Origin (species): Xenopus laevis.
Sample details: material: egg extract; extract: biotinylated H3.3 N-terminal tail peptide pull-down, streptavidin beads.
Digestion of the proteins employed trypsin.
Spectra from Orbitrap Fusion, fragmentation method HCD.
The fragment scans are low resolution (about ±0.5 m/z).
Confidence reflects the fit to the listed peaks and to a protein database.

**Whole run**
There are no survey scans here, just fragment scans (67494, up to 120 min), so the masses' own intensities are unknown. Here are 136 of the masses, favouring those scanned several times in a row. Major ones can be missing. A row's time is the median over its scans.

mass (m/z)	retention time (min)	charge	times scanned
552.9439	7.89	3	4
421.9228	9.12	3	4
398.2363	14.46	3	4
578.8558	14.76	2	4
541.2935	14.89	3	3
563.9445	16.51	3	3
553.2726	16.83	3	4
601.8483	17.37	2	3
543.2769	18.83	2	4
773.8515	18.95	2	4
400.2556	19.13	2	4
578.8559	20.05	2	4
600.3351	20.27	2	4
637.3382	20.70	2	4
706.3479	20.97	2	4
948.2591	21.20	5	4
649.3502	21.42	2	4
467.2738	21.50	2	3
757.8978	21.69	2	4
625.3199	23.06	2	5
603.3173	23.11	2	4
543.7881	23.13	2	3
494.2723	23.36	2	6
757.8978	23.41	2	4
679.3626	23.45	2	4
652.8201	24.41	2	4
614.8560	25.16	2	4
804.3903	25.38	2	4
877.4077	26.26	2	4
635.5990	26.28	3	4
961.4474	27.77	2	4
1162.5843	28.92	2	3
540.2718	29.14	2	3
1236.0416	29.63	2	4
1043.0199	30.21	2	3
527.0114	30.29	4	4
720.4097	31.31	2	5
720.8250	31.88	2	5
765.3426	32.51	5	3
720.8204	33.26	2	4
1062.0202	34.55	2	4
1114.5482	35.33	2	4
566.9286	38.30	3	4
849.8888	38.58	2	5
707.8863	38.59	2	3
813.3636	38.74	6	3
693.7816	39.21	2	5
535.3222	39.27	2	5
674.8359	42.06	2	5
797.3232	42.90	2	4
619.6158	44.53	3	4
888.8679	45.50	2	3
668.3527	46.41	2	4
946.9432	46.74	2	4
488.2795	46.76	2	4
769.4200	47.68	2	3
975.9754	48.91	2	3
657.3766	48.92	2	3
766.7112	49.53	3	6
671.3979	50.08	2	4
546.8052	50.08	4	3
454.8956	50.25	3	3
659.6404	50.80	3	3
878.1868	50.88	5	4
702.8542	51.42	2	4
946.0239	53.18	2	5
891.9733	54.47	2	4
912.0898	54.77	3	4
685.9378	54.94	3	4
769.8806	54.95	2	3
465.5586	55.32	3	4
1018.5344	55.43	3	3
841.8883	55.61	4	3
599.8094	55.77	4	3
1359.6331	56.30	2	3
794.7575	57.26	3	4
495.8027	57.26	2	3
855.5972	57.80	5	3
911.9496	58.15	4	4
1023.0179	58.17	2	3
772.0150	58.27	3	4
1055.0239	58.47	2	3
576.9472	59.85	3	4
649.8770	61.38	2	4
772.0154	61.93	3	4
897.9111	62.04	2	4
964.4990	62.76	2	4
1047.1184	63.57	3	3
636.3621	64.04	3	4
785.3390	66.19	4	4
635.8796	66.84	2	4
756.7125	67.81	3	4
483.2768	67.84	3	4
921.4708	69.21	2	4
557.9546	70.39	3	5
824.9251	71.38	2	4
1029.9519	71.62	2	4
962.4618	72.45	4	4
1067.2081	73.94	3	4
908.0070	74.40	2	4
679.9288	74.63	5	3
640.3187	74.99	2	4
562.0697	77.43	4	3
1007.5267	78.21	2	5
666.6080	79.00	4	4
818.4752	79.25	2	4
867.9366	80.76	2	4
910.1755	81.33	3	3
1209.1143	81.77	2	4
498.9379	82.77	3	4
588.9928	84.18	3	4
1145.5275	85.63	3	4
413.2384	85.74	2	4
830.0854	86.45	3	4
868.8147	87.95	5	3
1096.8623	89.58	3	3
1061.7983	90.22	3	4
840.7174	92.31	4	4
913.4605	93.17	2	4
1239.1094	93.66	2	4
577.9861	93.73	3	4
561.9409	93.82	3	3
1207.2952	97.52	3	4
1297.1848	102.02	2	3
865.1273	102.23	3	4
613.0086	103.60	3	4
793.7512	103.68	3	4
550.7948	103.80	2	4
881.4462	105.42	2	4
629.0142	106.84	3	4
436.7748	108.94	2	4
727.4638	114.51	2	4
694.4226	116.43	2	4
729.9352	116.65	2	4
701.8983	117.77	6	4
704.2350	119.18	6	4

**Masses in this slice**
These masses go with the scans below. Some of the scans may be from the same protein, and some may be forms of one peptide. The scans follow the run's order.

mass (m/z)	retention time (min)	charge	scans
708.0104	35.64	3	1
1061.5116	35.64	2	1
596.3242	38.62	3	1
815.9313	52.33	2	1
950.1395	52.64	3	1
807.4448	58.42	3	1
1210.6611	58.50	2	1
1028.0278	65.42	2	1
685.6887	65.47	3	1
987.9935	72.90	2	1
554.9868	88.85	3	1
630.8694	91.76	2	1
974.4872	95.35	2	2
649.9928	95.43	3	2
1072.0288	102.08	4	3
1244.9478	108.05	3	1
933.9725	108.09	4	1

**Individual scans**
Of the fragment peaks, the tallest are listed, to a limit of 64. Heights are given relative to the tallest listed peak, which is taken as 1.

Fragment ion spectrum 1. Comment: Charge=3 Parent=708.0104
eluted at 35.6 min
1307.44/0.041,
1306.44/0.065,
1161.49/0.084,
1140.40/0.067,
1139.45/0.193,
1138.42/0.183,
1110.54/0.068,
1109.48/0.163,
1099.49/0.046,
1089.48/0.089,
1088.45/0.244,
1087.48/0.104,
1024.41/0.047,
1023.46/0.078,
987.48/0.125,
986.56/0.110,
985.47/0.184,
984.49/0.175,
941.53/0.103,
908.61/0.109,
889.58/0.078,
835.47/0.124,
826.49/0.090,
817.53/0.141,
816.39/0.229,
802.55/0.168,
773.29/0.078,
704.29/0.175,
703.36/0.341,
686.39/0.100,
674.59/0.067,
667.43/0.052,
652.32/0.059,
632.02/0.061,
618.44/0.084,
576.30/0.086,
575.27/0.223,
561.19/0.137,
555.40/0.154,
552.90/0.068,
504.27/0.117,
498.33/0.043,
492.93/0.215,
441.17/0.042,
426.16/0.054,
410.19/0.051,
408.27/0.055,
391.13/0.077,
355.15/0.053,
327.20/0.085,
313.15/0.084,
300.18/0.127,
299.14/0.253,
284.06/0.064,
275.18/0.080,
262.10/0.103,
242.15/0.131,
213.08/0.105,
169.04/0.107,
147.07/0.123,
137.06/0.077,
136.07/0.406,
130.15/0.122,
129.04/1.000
Match: ATAENHEQAADPAIQALESR - almost certain
Source protein: Aminoacyl tRNA synthase complex-interacting multifunctional protein 2 (aimp2.S, Q6INU4)
Peak labels:
262.10,y2
355.15,b4-H2O
391.13,y3
441.17,b8²⁺
492.93,y9²⁺
504.27,y4
561.19,b11-NH3²⁺ or b11-H2O²⁺
575.27,y5
576.30,y5 iso1
618.44,b12²⁺
686.39,y6-NH3
703.36,y6
704.29,y6 iso1
816.39,y7
817.53,y7 iso1
984.49,y9
1023.46,b10
1024.41,b10 iso1
1099.49,y10
1138.42,b11
1306.44,b13
1307.44,b13 iso1

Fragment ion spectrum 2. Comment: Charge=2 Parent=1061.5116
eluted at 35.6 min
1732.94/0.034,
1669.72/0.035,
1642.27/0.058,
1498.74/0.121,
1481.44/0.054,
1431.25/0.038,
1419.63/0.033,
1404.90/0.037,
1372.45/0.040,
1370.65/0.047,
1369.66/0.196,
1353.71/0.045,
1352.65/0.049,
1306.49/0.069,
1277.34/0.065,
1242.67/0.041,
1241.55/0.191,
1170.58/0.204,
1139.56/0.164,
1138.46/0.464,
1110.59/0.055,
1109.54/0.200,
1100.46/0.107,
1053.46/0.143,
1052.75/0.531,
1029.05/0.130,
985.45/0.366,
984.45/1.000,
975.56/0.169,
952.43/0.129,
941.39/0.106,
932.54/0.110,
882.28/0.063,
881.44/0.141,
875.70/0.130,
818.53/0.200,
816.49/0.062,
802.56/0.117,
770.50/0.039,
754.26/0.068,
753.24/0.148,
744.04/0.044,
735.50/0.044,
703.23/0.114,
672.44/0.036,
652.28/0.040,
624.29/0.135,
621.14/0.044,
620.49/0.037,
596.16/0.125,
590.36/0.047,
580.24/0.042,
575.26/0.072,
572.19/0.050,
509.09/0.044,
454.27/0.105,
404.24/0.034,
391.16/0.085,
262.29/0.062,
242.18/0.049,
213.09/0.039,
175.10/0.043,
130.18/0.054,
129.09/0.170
Same neutral mass as scan 1, in a different charge state and at about the same time. Recurring here: scan 1's b11, b13, y2, y3, y5, y6, y7 and y9.
Match: ATAENHEQAADPAIQALESR - almost certain
Source protein: Aminoacyl tRNA synthase complex-interacting multifunctional protein 2 (aimp2.S, Q6INU4)
Peak labels:
175.10,y1
262.29,y2
391.16,y3
575.26,y5
596.16,a6
624.29,b6
703.23,y6
753.24,b7
754.26,b7 iso1
816.49,y7
818.53,y15²⁺
875.70,y16²⁺
881.44,b8
882.28,b8 iso1
952.43,b9
975.56,y18²⁺
984.45,y9
985.45,y9 iso1
1052.75,precursor-H2O²⁺
1053.46,precursor-NH3²⁺
1138.46,b11
1139.56,b11 iso1
1170.58,y11
1241.55,y12
1242.67,y12 iso1
1306.49,b13
1352.65,y13-NH3
1353.71,y13-NH3 iso1
1369.66,y13
1370.65,y13 iso1
1419.63,b14
1498.74,y14
1732.94,y16-NH3

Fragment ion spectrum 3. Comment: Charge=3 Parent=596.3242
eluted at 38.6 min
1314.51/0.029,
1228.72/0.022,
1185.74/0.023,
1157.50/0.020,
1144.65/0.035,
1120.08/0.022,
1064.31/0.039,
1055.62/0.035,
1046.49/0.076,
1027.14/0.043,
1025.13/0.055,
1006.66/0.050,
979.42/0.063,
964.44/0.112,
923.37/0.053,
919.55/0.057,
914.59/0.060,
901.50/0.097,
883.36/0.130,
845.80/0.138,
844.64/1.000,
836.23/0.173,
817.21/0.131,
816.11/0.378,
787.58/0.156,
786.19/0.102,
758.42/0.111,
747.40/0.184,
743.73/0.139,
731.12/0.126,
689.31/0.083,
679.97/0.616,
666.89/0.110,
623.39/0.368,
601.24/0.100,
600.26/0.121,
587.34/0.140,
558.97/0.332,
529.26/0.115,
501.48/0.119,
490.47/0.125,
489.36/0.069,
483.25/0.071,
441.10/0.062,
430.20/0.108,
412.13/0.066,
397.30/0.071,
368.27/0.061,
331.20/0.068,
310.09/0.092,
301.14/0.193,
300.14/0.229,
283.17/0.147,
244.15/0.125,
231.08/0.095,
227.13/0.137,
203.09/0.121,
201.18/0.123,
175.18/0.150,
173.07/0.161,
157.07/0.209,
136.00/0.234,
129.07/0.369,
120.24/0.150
Match: VGGSQLENANPLIYRR - almost certain
Source protein: Cytosolic iron-sulfur assembly component 2B (ciao2b.L, Q5M9B8)
Peak labels:
129.07,a2
136.00,Y immonium
157.07,b2
175.18,y1
283.17,b4-H2O
331.20,y2
412.13,b5-NH3
558.97,y9²⁺
623.39,y10²⁺
679.97,y11²⁺
743.73,y12²⁺
787.58,y13²⁺
816.11,y14²⁺
844.64,y15²⁺
914.59,y7-NH3
1228.72,y10-NH3

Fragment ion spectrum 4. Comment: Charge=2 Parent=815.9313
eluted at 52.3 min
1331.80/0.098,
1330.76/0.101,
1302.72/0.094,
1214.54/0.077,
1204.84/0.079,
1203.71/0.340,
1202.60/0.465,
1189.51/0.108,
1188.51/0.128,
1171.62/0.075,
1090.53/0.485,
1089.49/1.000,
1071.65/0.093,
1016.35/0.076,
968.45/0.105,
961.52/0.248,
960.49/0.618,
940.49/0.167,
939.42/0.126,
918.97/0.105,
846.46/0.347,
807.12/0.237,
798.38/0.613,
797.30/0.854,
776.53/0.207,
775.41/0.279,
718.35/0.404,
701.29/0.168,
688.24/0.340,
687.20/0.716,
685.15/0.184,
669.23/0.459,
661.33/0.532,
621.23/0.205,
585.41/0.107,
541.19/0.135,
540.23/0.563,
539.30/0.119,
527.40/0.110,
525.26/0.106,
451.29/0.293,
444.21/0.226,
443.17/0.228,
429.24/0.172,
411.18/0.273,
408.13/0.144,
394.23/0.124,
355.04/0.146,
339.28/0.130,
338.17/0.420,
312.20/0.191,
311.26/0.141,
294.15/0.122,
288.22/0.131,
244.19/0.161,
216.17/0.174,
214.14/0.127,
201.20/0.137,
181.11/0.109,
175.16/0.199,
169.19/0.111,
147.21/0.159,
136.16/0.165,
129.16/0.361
Match: VGGSQLENANPLIYR - almost certain
Source protein: Cytosolic iron-sulfur assembly component 2B (ciao2b.L, Q5M9B8)
Peak labels:
129.16,a2
136.16,Y immonium
175.16,y1
214.14,b3
338.17,y2
411.18,b5-H2O
429.24,b5
451.29,y3
525.26,b6-NH3
661.33,y5
775.41,y6
807.12,precursor-H2O²⁺
846.46,y7
960.49,y8
961.52,y8 iso1
1089.49,y9
1090.53,y9 iso1
1202.60,y10
1203.71,y10 iso1
1330.76,y11
1331.80,y11 iso1

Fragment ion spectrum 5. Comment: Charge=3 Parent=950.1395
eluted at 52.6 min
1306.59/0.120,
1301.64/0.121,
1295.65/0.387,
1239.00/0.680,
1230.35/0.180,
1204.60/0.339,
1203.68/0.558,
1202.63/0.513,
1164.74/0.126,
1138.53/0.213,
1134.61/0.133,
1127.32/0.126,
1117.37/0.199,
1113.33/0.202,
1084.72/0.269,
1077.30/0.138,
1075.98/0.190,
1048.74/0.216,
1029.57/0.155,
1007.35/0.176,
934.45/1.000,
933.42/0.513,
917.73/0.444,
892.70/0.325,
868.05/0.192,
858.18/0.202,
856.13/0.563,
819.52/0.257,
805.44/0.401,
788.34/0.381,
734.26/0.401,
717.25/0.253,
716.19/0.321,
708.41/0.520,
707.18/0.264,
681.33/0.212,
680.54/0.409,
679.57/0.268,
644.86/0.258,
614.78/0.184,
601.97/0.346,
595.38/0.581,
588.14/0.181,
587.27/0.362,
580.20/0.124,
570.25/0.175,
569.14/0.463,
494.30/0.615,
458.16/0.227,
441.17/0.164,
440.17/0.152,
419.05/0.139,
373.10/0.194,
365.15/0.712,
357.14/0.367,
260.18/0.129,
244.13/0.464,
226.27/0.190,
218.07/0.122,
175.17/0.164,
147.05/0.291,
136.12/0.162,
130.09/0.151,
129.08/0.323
Compared with scan 1, this peptide measures about 726.39 Da heavier. Shared peaks include that scan's b8²⁺, b11 and b13. Shifted by that mass, divided by the ion's charge: scan 1's y3 to 1117.37 (y9 here), y5 to 1301.64 (y11 here), y9²⁺ to 856.13 (y15²⁺ here).
Match: ATAENHEQAADPAIQALESRQEDILK - almost certain
Source protein: Aminoacyl tRNA synthase complex-interacting multifunctional protein 2 (aimp2.S, Q6INU4)
Peak labels:
129.08,y1-H2O
147.05,y1
244.13,b3
260.18,y2
373.10,b4 or y3
441.17,b8²⁺
644.86,b13-H2O²⁺
788.34,y21³⁺
856.13,y15²⁺
934.45,b9-H2O
1048.74,y19²⁺
1113.33,y20²⁺
1117.37,y9
1138.53,b11
1239.00,y22²⁺ or b23²⁺
1301.64,y11
1306.59,b13

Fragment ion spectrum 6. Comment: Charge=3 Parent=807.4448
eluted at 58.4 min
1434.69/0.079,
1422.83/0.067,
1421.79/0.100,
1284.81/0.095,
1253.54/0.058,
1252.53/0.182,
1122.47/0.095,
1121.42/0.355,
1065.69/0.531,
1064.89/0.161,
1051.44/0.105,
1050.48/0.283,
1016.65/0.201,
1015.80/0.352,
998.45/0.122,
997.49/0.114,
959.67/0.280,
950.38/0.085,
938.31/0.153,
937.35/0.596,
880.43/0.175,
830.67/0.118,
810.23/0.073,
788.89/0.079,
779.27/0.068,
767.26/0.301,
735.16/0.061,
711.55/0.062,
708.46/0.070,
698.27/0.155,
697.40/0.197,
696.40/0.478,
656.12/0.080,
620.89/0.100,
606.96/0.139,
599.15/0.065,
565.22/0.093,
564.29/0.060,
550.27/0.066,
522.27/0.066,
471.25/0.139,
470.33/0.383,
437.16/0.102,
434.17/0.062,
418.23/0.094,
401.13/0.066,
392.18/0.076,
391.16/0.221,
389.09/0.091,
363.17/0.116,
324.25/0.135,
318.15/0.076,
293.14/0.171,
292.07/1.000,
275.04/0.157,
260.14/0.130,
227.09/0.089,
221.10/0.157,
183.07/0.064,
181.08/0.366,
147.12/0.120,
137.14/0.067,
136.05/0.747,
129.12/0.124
Match: YQVLSAVHTHSSITSIPEPLLK - almost certain
Source protein: Aminoacyl tRNA synthase complex-interacting multifunctional protein 2 (aimp2.S, Q6INU4)
Peak labels:
129.12,y1-H2O
136.05,Y immonium
147.12,y1
260.14,y2
275.04,b2-NH3
292.07,b2
363.17,a3
391.16,b3
392.18,b3 iso1
470.33,y4
471.25,y4 iso1
656.12,b12²⁺
696.40,y6
697.40,y6 iso1
711.55,y13²⁺
830.67,y15²⁺
880.43,b8-H2O or y16²⁺
997.49,y9
1015.80,y19²⁺
1064.89,y20²⁺
1284.81,y12
1421.79,y13
1422.83,y13 iso1

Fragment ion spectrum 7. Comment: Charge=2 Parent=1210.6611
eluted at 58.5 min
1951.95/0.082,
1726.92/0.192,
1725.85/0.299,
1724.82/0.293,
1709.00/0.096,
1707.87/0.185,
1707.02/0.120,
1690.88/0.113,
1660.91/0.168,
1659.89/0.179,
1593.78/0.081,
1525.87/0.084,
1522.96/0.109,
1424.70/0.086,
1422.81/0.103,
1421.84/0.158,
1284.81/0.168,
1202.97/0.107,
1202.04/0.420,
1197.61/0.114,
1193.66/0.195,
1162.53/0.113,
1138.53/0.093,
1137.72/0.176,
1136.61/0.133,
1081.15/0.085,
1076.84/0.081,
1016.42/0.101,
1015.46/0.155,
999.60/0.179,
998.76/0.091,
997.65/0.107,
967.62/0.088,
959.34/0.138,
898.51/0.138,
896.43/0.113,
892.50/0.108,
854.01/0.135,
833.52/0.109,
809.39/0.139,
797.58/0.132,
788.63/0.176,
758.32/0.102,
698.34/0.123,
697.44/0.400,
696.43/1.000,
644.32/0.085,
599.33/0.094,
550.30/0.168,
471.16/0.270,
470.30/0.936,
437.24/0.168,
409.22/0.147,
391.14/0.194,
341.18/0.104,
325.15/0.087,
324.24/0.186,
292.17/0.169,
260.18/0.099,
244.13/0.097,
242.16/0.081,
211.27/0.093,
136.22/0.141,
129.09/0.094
Same neutral mass as scan 6, in a different charge state and at about the same time. Recurring here: that scan's b2, b3, y2, y4, y6, y9, y12 and y13.
Match: YQVLSAVHTHSSITSIPEPLLK - almost certain
Source protein: Aminoacyl tRNA synthase complex-interacting multifunctional protein 2 (aimp2.S, Q6INU4)
Peak labels:
129.09,y1-H2O
242.16,y2-H2O
260.18,y2
292.17,b2
391.14,b3
470.30,y4
471.16,y4 iso1
599.33,y5
644.32,b6-H2O
696.43,y6
697.44,y6 iso1
809.39,y7
896.43,y8
898.51,b8
997.65,y9
999.60,b9
1081.15,b20²⁺
1136.61,b10
1137.72,b21²⁺
1197.61,y11
1202.04,precursor-H2O²⁺
1284.81,y12
1421.84,y13
1422.81,y13 iso1
1522.96,y14
1593.78,b15-H2O
1659.89,y15
1660.91,y15 iso1
1707.87,b16-NH3
1709.00,b16-NH3 iso1
1724.82,b16
1725.85,b16 iso1

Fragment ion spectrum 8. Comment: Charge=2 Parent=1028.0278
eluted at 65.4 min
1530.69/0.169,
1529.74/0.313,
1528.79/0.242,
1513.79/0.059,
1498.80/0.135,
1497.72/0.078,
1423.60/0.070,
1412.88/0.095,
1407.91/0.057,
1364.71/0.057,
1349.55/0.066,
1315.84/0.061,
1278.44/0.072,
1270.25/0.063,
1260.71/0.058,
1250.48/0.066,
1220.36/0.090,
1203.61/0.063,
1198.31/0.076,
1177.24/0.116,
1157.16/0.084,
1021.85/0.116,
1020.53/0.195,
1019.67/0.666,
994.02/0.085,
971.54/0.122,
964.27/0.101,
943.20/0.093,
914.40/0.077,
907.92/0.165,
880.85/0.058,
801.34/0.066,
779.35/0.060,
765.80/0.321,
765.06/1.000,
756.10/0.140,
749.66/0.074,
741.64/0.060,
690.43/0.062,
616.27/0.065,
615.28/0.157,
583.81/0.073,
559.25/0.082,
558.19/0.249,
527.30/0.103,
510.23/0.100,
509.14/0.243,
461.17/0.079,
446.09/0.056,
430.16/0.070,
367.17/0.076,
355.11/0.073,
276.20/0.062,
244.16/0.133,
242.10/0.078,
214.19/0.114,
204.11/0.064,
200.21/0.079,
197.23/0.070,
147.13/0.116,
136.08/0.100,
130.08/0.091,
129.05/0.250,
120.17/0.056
Match: QIGIDPPRGVLMYGPPGCGK - highly likely
Source protein: 26S proteasome regulatory subunit 6B (psmc4.L, Q6PAD3)
Peak labels:
129.05,y1-H2O
136.08,Y immonium
147.13,y1
204.11,y2
214.19,a2
242.10,b2
461.17,y5
527.30,b5
558.19,y6
559.25,y6 iso1
615.28,y7
616.27,y7 iso1
765.06,y15²⁺
907.92,y18²⁺
964.27,y19²⁺
1260.71,b12-NH3
1497.72,b14
1528.79,y15

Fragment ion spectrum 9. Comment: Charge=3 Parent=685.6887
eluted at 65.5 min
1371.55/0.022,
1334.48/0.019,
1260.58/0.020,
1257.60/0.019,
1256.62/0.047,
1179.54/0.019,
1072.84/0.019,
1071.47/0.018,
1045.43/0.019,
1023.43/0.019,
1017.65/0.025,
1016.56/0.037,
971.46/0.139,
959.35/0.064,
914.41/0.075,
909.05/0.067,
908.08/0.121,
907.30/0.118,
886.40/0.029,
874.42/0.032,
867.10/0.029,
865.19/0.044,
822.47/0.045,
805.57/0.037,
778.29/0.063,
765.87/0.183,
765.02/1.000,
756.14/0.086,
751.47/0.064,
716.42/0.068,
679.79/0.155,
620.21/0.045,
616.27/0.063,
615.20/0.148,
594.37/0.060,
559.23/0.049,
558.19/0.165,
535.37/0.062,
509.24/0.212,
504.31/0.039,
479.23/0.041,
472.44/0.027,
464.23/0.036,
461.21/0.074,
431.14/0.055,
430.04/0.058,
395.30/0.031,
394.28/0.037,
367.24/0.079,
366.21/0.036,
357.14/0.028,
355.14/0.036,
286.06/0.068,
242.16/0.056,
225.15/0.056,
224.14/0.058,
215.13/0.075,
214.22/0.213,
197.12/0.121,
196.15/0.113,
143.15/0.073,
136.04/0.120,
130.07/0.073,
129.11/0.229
The same neutral mass as scan 8, at another charge and at about the same time. Recurring here: scan 8's b2, y5, y6, y7 and y15²⁺.
Match: QIGIDPPRGVLMYGPPGCGK - almost certain
Source protein: 26S proteasome regulatory subunit 6B (psmc4.L, Q6PAD3)
Peak labels:
129.11,y1-H2O
136.04,Y immonium
214.22,a2
224.14,b2-H2O
242.16,b2
394.28,b4-H2O
461.21,y5
509.24,b5-H2O
558.19,y6
559.23,y6 iso1
615.20,y7
616.27,y7 iso1
679.79,precursor-H2O³⁺
716.42,y14²⁺
765.02,y15²⁺
778.29,y8
822.47,y16²⁺
907.30,y18²⁺
1260.58,b12-NH3
1334.48,y13

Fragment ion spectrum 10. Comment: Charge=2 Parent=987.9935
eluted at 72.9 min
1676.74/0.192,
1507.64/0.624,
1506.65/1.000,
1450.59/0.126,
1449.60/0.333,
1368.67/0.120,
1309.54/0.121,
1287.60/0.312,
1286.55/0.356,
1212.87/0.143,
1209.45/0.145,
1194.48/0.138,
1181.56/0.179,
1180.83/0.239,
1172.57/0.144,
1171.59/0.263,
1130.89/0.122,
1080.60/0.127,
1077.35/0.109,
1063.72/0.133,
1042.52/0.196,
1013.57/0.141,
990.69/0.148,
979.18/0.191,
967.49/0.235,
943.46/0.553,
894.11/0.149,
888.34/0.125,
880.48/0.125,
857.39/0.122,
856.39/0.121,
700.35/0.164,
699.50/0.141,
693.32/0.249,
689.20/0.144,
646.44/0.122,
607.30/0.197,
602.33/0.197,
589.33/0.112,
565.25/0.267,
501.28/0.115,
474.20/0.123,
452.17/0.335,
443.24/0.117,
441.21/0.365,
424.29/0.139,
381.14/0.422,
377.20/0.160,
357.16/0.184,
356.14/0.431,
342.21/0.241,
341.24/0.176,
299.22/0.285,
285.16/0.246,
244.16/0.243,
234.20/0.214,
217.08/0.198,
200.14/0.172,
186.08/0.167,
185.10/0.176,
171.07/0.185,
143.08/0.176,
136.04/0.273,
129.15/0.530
Match: VAQGIGYDEVSYQLAFSK - almost certain
Source protein: Exocyst complex component 1 (exoc1.S, A0A8J1M150)
Peak labels:
129.15,y1-H2O
136.04,Y immonium
143.08,a2
171.07,b2
217.08,y2-NH3
234.20,y2
299.22,b3
356.14,b4
381.14,y3
441.21,a5
452.17,y4
565.25,y5
689.20,b7
693.32,y6
856.39,y7
943.46,y8
979.18,precursor-H2O²⁺
1042.52,y9
1171.59,y10
1172.57,y10 iso1
1286.55,y11
1287.60,y11 iso1
1449.60,y12
1450.59,y12 iso1
1506.65,y13
1507.64,y13 iso1
1676.74,y15

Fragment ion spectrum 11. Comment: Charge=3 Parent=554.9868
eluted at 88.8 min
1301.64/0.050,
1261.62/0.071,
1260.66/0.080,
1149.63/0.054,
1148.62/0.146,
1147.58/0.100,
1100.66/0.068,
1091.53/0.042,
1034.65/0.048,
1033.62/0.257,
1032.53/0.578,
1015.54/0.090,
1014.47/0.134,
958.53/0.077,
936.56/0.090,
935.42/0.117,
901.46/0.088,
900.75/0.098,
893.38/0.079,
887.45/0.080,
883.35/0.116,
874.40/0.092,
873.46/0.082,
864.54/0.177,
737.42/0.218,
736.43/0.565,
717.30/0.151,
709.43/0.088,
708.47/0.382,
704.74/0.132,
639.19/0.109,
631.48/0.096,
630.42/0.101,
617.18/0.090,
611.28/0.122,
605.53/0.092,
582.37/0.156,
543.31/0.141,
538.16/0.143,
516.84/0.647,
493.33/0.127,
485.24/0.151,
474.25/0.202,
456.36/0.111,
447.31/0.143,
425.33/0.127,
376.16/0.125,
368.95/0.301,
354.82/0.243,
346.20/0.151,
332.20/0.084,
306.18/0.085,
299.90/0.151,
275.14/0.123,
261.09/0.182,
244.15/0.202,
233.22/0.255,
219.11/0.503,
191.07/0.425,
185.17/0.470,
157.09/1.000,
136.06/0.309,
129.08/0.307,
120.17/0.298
Match: AIAFLDPAFSELLKK - almost certain
Source protein: E3 ubiquitin-protein ligase (dtx3l.L, A0A1L8EV76)
Peak labels:
120.17,F immonium
129.08,y1-H2O
157.09,a2
185.17,b2
275.14,y2
474.25,b9²⁺
516.84,y9²⁺
630.42,y5
704.74,y12²⁺
717.30,y6
864.54,y7
935.42,y8
1032.53,y9
1147.58,y10
1260.66,y11
1261.62,y11 iso1

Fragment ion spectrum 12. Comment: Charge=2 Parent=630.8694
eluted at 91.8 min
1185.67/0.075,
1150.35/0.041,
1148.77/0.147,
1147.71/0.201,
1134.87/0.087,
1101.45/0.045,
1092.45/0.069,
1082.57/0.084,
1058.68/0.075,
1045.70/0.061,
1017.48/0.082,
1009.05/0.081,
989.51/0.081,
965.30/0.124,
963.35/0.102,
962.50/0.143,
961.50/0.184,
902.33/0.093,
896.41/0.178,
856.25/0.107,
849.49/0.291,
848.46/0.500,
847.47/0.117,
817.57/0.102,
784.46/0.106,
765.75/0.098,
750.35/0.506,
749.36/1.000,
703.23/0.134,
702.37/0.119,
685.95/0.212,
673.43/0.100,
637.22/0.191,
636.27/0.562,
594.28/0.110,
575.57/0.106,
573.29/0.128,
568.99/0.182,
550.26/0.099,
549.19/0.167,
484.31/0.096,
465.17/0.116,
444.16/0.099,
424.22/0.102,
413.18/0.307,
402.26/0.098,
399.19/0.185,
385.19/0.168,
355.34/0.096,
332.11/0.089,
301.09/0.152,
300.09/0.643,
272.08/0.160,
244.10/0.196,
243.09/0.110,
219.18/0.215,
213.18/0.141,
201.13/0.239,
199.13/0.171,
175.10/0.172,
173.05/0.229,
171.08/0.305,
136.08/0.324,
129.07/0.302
Match: LGELVISFLNR - almost certain
Source protein: Chaperone Ric-8A (ric8a, Q45TX8)
Peak labels:
171.08,b2
175.10,y1
272.08,a3 or y2-NH3
300.09,b3
385.19,a4 or y3-NH3
402.26,y3
413.18,b4
549.19,y4
636.27,y5
637.22,y5 iso1
749.36,y6
750.35,y6 iso1
848.46,y7
849.49,y7 iso1
961.50,y8
962.50,y8 iso1
1058.68,a10
1147.71,y10
1148.77,y10 iso1

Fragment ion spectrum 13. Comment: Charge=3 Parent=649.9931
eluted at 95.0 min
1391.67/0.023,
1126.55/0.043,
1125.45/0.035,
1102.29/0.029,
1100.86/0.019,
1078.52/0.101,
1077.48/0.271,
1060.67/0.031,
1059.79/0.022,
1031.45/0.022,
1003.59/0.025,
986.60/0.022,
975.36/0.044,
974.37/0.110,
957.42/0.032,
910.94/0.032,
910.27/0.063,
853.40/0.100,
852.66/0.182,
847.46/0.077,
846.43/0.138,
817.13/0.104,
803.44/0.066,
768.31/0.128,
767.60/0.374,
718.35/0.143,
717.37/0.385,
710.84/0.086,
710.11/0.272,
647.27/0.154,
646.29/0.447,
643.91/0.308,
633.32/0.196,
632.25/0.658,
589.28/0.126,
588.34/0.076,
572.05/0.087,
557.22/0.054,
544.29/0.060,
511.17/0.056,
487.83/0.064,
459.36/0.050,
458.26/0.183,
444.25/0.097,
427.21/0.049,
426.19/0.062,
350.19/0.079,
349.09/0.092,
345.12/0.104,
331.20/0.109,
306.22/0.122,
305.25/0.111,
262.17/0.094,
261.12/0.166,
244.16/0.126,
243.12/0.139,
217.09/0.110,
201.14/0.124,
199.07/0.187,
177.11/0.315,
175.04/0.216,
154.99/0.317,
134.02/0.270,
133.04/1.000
Match: ISGADINSICQEAGMLAVR - almost certain
Source protein: 26S proteasome regulatory subunit 6B (psmc4.L, Q6PAD3)
Peak labels:
175.04,y1
201.14,b2
345.12,y3
426.19,b5-H2O
444.25,b5
458.26,y4
459.36,y4 iso1
557.22,b6
589.28,y5
643.91,precursor-H2O³⁺
646.29,y6
647.27,y6 iso1
717.37,y7
718.35,y7 iso1
846.43,y8
847.46,y8 iso1
853.40,b9-H2O
974.37,y9 or b10
1077.48,y10
1078.52,y10 iso1
1391.67,y13

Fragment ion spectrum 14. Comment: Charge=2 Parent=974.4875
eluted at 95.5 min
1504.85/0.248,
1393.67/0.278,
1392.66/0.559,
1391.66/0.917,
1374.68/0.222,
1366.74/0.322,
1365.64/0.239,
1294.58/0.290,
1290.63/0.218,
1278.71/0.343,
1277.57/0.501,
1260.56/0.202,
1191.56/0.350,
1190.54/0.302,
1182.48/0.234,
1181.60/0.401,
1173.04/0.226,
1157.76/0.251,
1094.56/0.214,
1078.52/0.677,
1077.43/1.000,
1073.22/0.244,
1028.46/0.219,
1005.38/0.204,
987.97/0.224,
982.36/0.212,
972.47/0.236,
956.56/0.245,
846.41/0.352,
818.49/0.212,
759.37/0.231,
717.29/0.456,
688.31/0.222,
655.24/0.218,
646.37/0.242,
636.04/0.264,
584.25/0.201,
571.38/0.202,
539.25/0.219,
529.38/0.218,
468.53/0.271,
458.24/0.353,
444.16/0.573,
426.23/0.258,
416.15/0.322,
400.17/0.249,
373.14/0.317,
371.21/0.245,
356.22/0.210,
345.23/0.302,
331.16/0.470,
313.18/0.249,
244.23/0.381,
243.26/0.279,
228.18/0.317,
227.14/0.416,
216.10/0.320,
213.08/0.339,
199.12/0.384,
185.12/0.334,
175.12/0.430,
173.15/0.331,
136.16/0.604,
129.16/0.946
The same neutral mass as scan 13, in a different charge state. Recurring here: that scan's y1, y3, y4, y6, y7, y8, y10 and y13.
Match: ISGADINSICQEAGMLAVR - almost certain
Source protein: 26S proteasome regulatory subunit 6B (psmc4.L, Q6PAD3)
Peak labels:
173.15,a2
175.12,y1
345.23,y3
416.15,a5
426.23,b5-H2O
444.16,b5
458.24,y4
539.25,b6-H2O
571.38,y5-H2O
646.37,y6
717.29,y7
846.41,y8
1077.43,y10
1078.52,y10 iso1
1190.54,y11
1260.56,y12-NH3
1277.57,y12
1278.71,y12 iso1
1374.68,y13-NH3
1391.66,y13
1392.66,y13 iso1
1504.85,y14

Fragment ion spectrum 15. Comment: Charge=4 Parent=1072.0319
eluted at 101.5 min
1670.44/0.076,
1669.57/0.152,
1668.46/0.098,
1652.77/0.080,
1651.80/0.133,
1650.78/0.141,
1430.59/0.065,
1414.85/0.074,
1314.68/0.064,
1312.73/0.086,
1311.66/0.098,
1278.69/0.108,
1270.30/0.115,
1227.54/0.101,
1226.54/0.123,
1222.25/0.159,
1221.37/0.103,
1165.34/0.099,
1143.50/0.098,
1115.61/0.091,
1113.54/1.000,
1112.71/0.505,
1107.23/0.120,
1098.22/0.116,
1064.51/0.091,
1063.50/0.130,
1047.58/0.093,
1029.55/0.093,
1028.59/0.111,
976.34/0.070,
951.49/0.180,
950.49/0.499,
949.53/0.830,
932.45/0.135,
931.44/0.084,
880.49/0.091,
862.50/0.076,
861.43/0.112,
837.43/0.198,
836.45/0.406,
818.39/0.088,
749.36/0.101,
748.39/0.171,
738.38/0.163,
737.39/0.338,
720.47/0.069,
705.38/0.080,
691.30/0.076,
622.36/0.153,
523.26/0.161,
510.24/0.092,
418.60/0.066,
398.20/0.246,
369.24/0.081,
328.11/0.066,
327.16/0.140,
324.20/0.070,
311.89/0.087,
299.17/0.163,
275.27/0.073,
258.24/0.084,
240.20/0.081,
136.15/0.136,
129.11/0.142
Match: HSNALVDVLPPEADSSITMLTADQKPDVLYSDIGGMDIQK isolated at M+1 - highly likely
Source protein: 26S proteasome regulatory subunit 6B (psmc4.L, Q6PAD3)
Peak labels:
129.11,y1-H2O
136.15,Y immonium
258.24,y2-NH3
275.27,y2
311.89,b6²⁺
369.24,b7²⁺
418.60,b8²⁺
523.26,b5
622.36,b6
691.30,y6
737.39,b7
738.38,b7 iso1
748.39,y7
749.36,y7 iso1
818.39,b8-H2O
836.45,b8
837.43,b8 iso1
861.43,y8
862.50,y8 iso1
931.44,b9-H2O
932.45,b9-NH3
949.53,b9
950.49,b9 iso1
1028.59,b10-H2O
1063.50,y10
1064.51,y10 iso1
1112.71,y31³⁺
1115.61,a11
1143.50,b11
1226.54,y11
1227.54,y11 iso1
1270.30,y23²⁺
1414.85,b27-H2O²⁺
1650.78,y15
1651.80,y15 iso1
1668.46,y31²⁺

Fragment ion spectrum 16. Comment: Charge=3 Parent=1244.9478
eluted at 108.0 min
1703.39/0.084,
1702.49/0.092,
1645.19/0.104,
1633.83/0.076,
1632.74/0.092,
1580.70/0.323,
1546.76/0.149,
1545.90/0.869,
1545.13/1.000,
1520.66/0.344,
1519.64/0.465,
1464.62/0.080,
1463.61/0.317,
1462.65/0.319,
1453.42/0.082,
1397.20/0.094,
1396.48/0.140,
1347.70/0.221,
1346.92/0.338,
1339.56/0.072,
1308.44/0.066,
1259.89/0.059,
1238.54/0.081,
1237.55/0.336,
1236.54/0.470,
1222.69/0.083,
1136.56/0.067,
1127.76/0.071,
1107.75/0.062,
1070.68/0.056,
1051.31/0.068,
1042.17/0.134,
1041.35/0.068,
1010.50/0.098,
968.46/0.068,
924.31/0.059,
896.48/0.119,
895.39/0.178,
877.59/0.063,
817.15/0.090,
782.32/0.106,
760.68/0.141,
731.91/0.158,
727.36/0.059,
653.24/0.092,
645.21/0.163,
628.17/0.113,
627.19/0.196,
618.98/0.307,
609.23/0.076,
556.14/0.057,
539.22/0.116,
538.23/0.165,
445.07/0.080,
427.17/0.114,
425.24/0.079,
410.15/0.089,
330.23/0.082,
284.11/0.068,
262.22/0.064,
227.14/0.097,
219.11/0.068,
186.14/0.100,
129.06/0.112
Match: GSGQDEAPSLVSSRPLTALSFLGPEPEDLEDLYSR - almost certain
Source protein: 26S proteasome regulatory subunit 6B (psmc4.L, Q6PAD3)
Peak labels:
262.22,y2
330.23,b4
425.24,y3
427.17,b5-H2O
445.07,b5
538.23,y4
556.14,b6-H2O
618.98,y10²⁺
627.19,b7-H2O
645.21,b7
653.24,y5
731.91,y12²⁺
782.32,y6
817.15,y14²⁺
877.59,b18²⁺
895.39,y7
896.48,y7 iso1
924.31,b10-H2O
968.46,b20-H2O²⁺
1010.50,y8
1041.35,b11
1042.17,b21-H2O²⁺
1051.31,b21²⁺
1107.75,b22²⁺
1136.56,b23²⁺
1236.54,y10
1237.55,y10 iso1
1259.89,y22²⁺
1346.92,y24²⁺
1396.48,y25²⁺
1462.65,y12
1463.61,y12 iso1
1519.64,y13
1520.66,y13 iso1
1545.13,y28²⁺
1580.70,y29²⁺
1632.74,y14
1633.83,y14 iso1
1645.19,y30²⁺
1702.49,y31²⁺

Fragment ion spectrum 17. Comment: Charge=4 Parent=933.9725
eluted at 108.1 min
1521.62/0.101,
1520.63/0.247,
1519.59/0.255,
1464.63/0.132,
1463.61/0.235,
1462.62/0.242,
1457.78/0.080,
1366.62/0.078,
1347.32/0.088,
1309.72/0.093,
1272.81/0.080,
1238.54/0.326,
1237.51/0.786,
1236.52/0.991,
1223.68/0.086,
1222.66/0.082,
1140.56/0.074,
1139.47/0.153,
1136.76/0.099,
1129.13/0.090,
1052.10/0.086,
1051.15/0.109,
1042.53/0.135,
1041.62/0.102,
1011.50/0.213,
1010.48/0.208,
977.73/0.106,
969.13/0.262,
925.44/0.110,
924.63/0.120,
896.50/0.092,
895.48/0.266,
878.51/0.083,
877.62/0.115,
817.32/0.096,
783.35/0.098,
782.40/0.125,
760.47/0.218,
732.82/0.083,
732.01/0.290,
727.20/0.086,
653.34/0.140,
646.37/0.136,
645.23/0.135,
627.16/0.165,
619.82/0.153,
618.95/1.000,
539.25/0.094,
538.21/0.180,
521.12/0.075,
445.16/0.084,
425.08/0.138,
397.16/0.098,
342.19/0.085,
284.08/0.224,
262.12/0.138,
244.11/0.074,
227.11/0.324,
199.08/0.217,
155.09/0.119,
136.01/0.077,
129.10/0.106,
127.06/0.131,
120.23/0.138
The same neutral mass as scan 16, at another charge and at about the same time. Recurring here: that scan's y6, y7, y8, y10, y10²⁺, y12, y12²⁺ and y13.
Match: GSGQDEAPSLVSSRPLTALSFLGPEPEDLEDLYSR - highly likely
Source protein: 26S proteasome regulatory subunit 6B (psmc4.L, Q6PAD3)
Peak labels:
127.06,b2-H2O
136.01,Y immonium
244.11,y2-H2O
262.12,y2
425.08,y3
445.16,b5
538.21,y4
618.95,y10²⁺
627.16,b7-H2O
645.23,b7
653.34,y5
732.01,y12²⁺
760.47,y13²⁺
782.40,y6
877.62,b18²⁺
895.48,y7
896.50,y7 iso1
977.73,b20²⁺
1010.48,y8
1051.15,b21²⁺
1139.47,y9
1140.56,y9 iso1
1236.52,y10
1237.51,y10 iso1
1462.62,y12
1463.61,y12 iso1
1519.59,y13
1520.63,y13 iso1

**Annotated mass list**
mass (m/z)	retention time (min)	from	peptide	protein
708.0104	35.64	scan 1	ATAENHEQAADPAIQALESR	aimp2.S
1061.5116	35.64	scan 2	ATAENHEQAADPAIQALESR	aimp2.S
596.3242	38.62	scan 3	VGGSQLENANPLIYRR	ciao2b.L
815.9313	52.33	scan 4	VGGSQLENANPLIYR	ciao2b.L
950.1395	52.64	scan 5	ATAENHEQAADPAIQALESRQEDILK	aimp2.S
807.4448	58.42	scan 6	YQVLSAVHTHSSITSIPEPLLK	aimp2.S
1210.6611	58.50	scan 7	YQVLSAVHTHSSITSIPEPLLK	aimp2.S
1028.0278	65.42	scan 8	QIGIDPPRGVLMYGPPGCGK	psmc4.L
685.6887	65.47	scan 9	QIGIDPPRGVLMYGPPGCGK	psmc4.L
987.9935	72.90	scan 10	VAQGIGYDEVSYQLAFSK	exoc1.S
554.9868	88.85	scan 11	AIAFLDPAFSELLKK	dtx3l.L
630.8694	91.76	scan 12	LGELVISFLNR	ric8a
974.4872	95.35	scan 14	ISGADINSICQEAGMLAVR	psmc4.L
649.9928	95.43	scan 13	ISGADINSICQEAGMLAVR	psmc4.L
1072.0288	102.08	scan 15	HSNALVDVLPPEADSSITMLTADQKPDVLYSDIGGMDIQK isolated at M+1	psmc4.L
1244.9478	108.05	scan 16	GSGQDEAPSLVSSRPLTALSFLGPEPEDLEDLYSR	psmc4.L
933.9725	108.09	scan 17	GSGQDEAPSLVSSRPLTALSFLGPEPEDLEDLYSR	psmc4.L

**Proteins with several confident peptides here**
- Scans 1, 2, 5, 6 and 7: 3 peptides of Aminoacyl tRNA synthase complex-interacting multifunctional protein 2 (aimp2.S, Q6INU4). These scans cover residues 31-56 and 138-159 of its 311 residues.
- Scans 3 and 4: 2 peptides of Cytosolic iron-sulfur assembly component 2B (ciao2b.L, Q5M9B8). These scans cover residues 2-17 of its 160 residues.
- Scans 8, 9, 13, 14, 15, 16 and 17: 4 peptides of 26S proteasome regulatory subunit 6B (psmc4.L, Q6PAD3). These scans cover residues 11-45, 137-176, 195-214 and 372-390 of its 420 residues.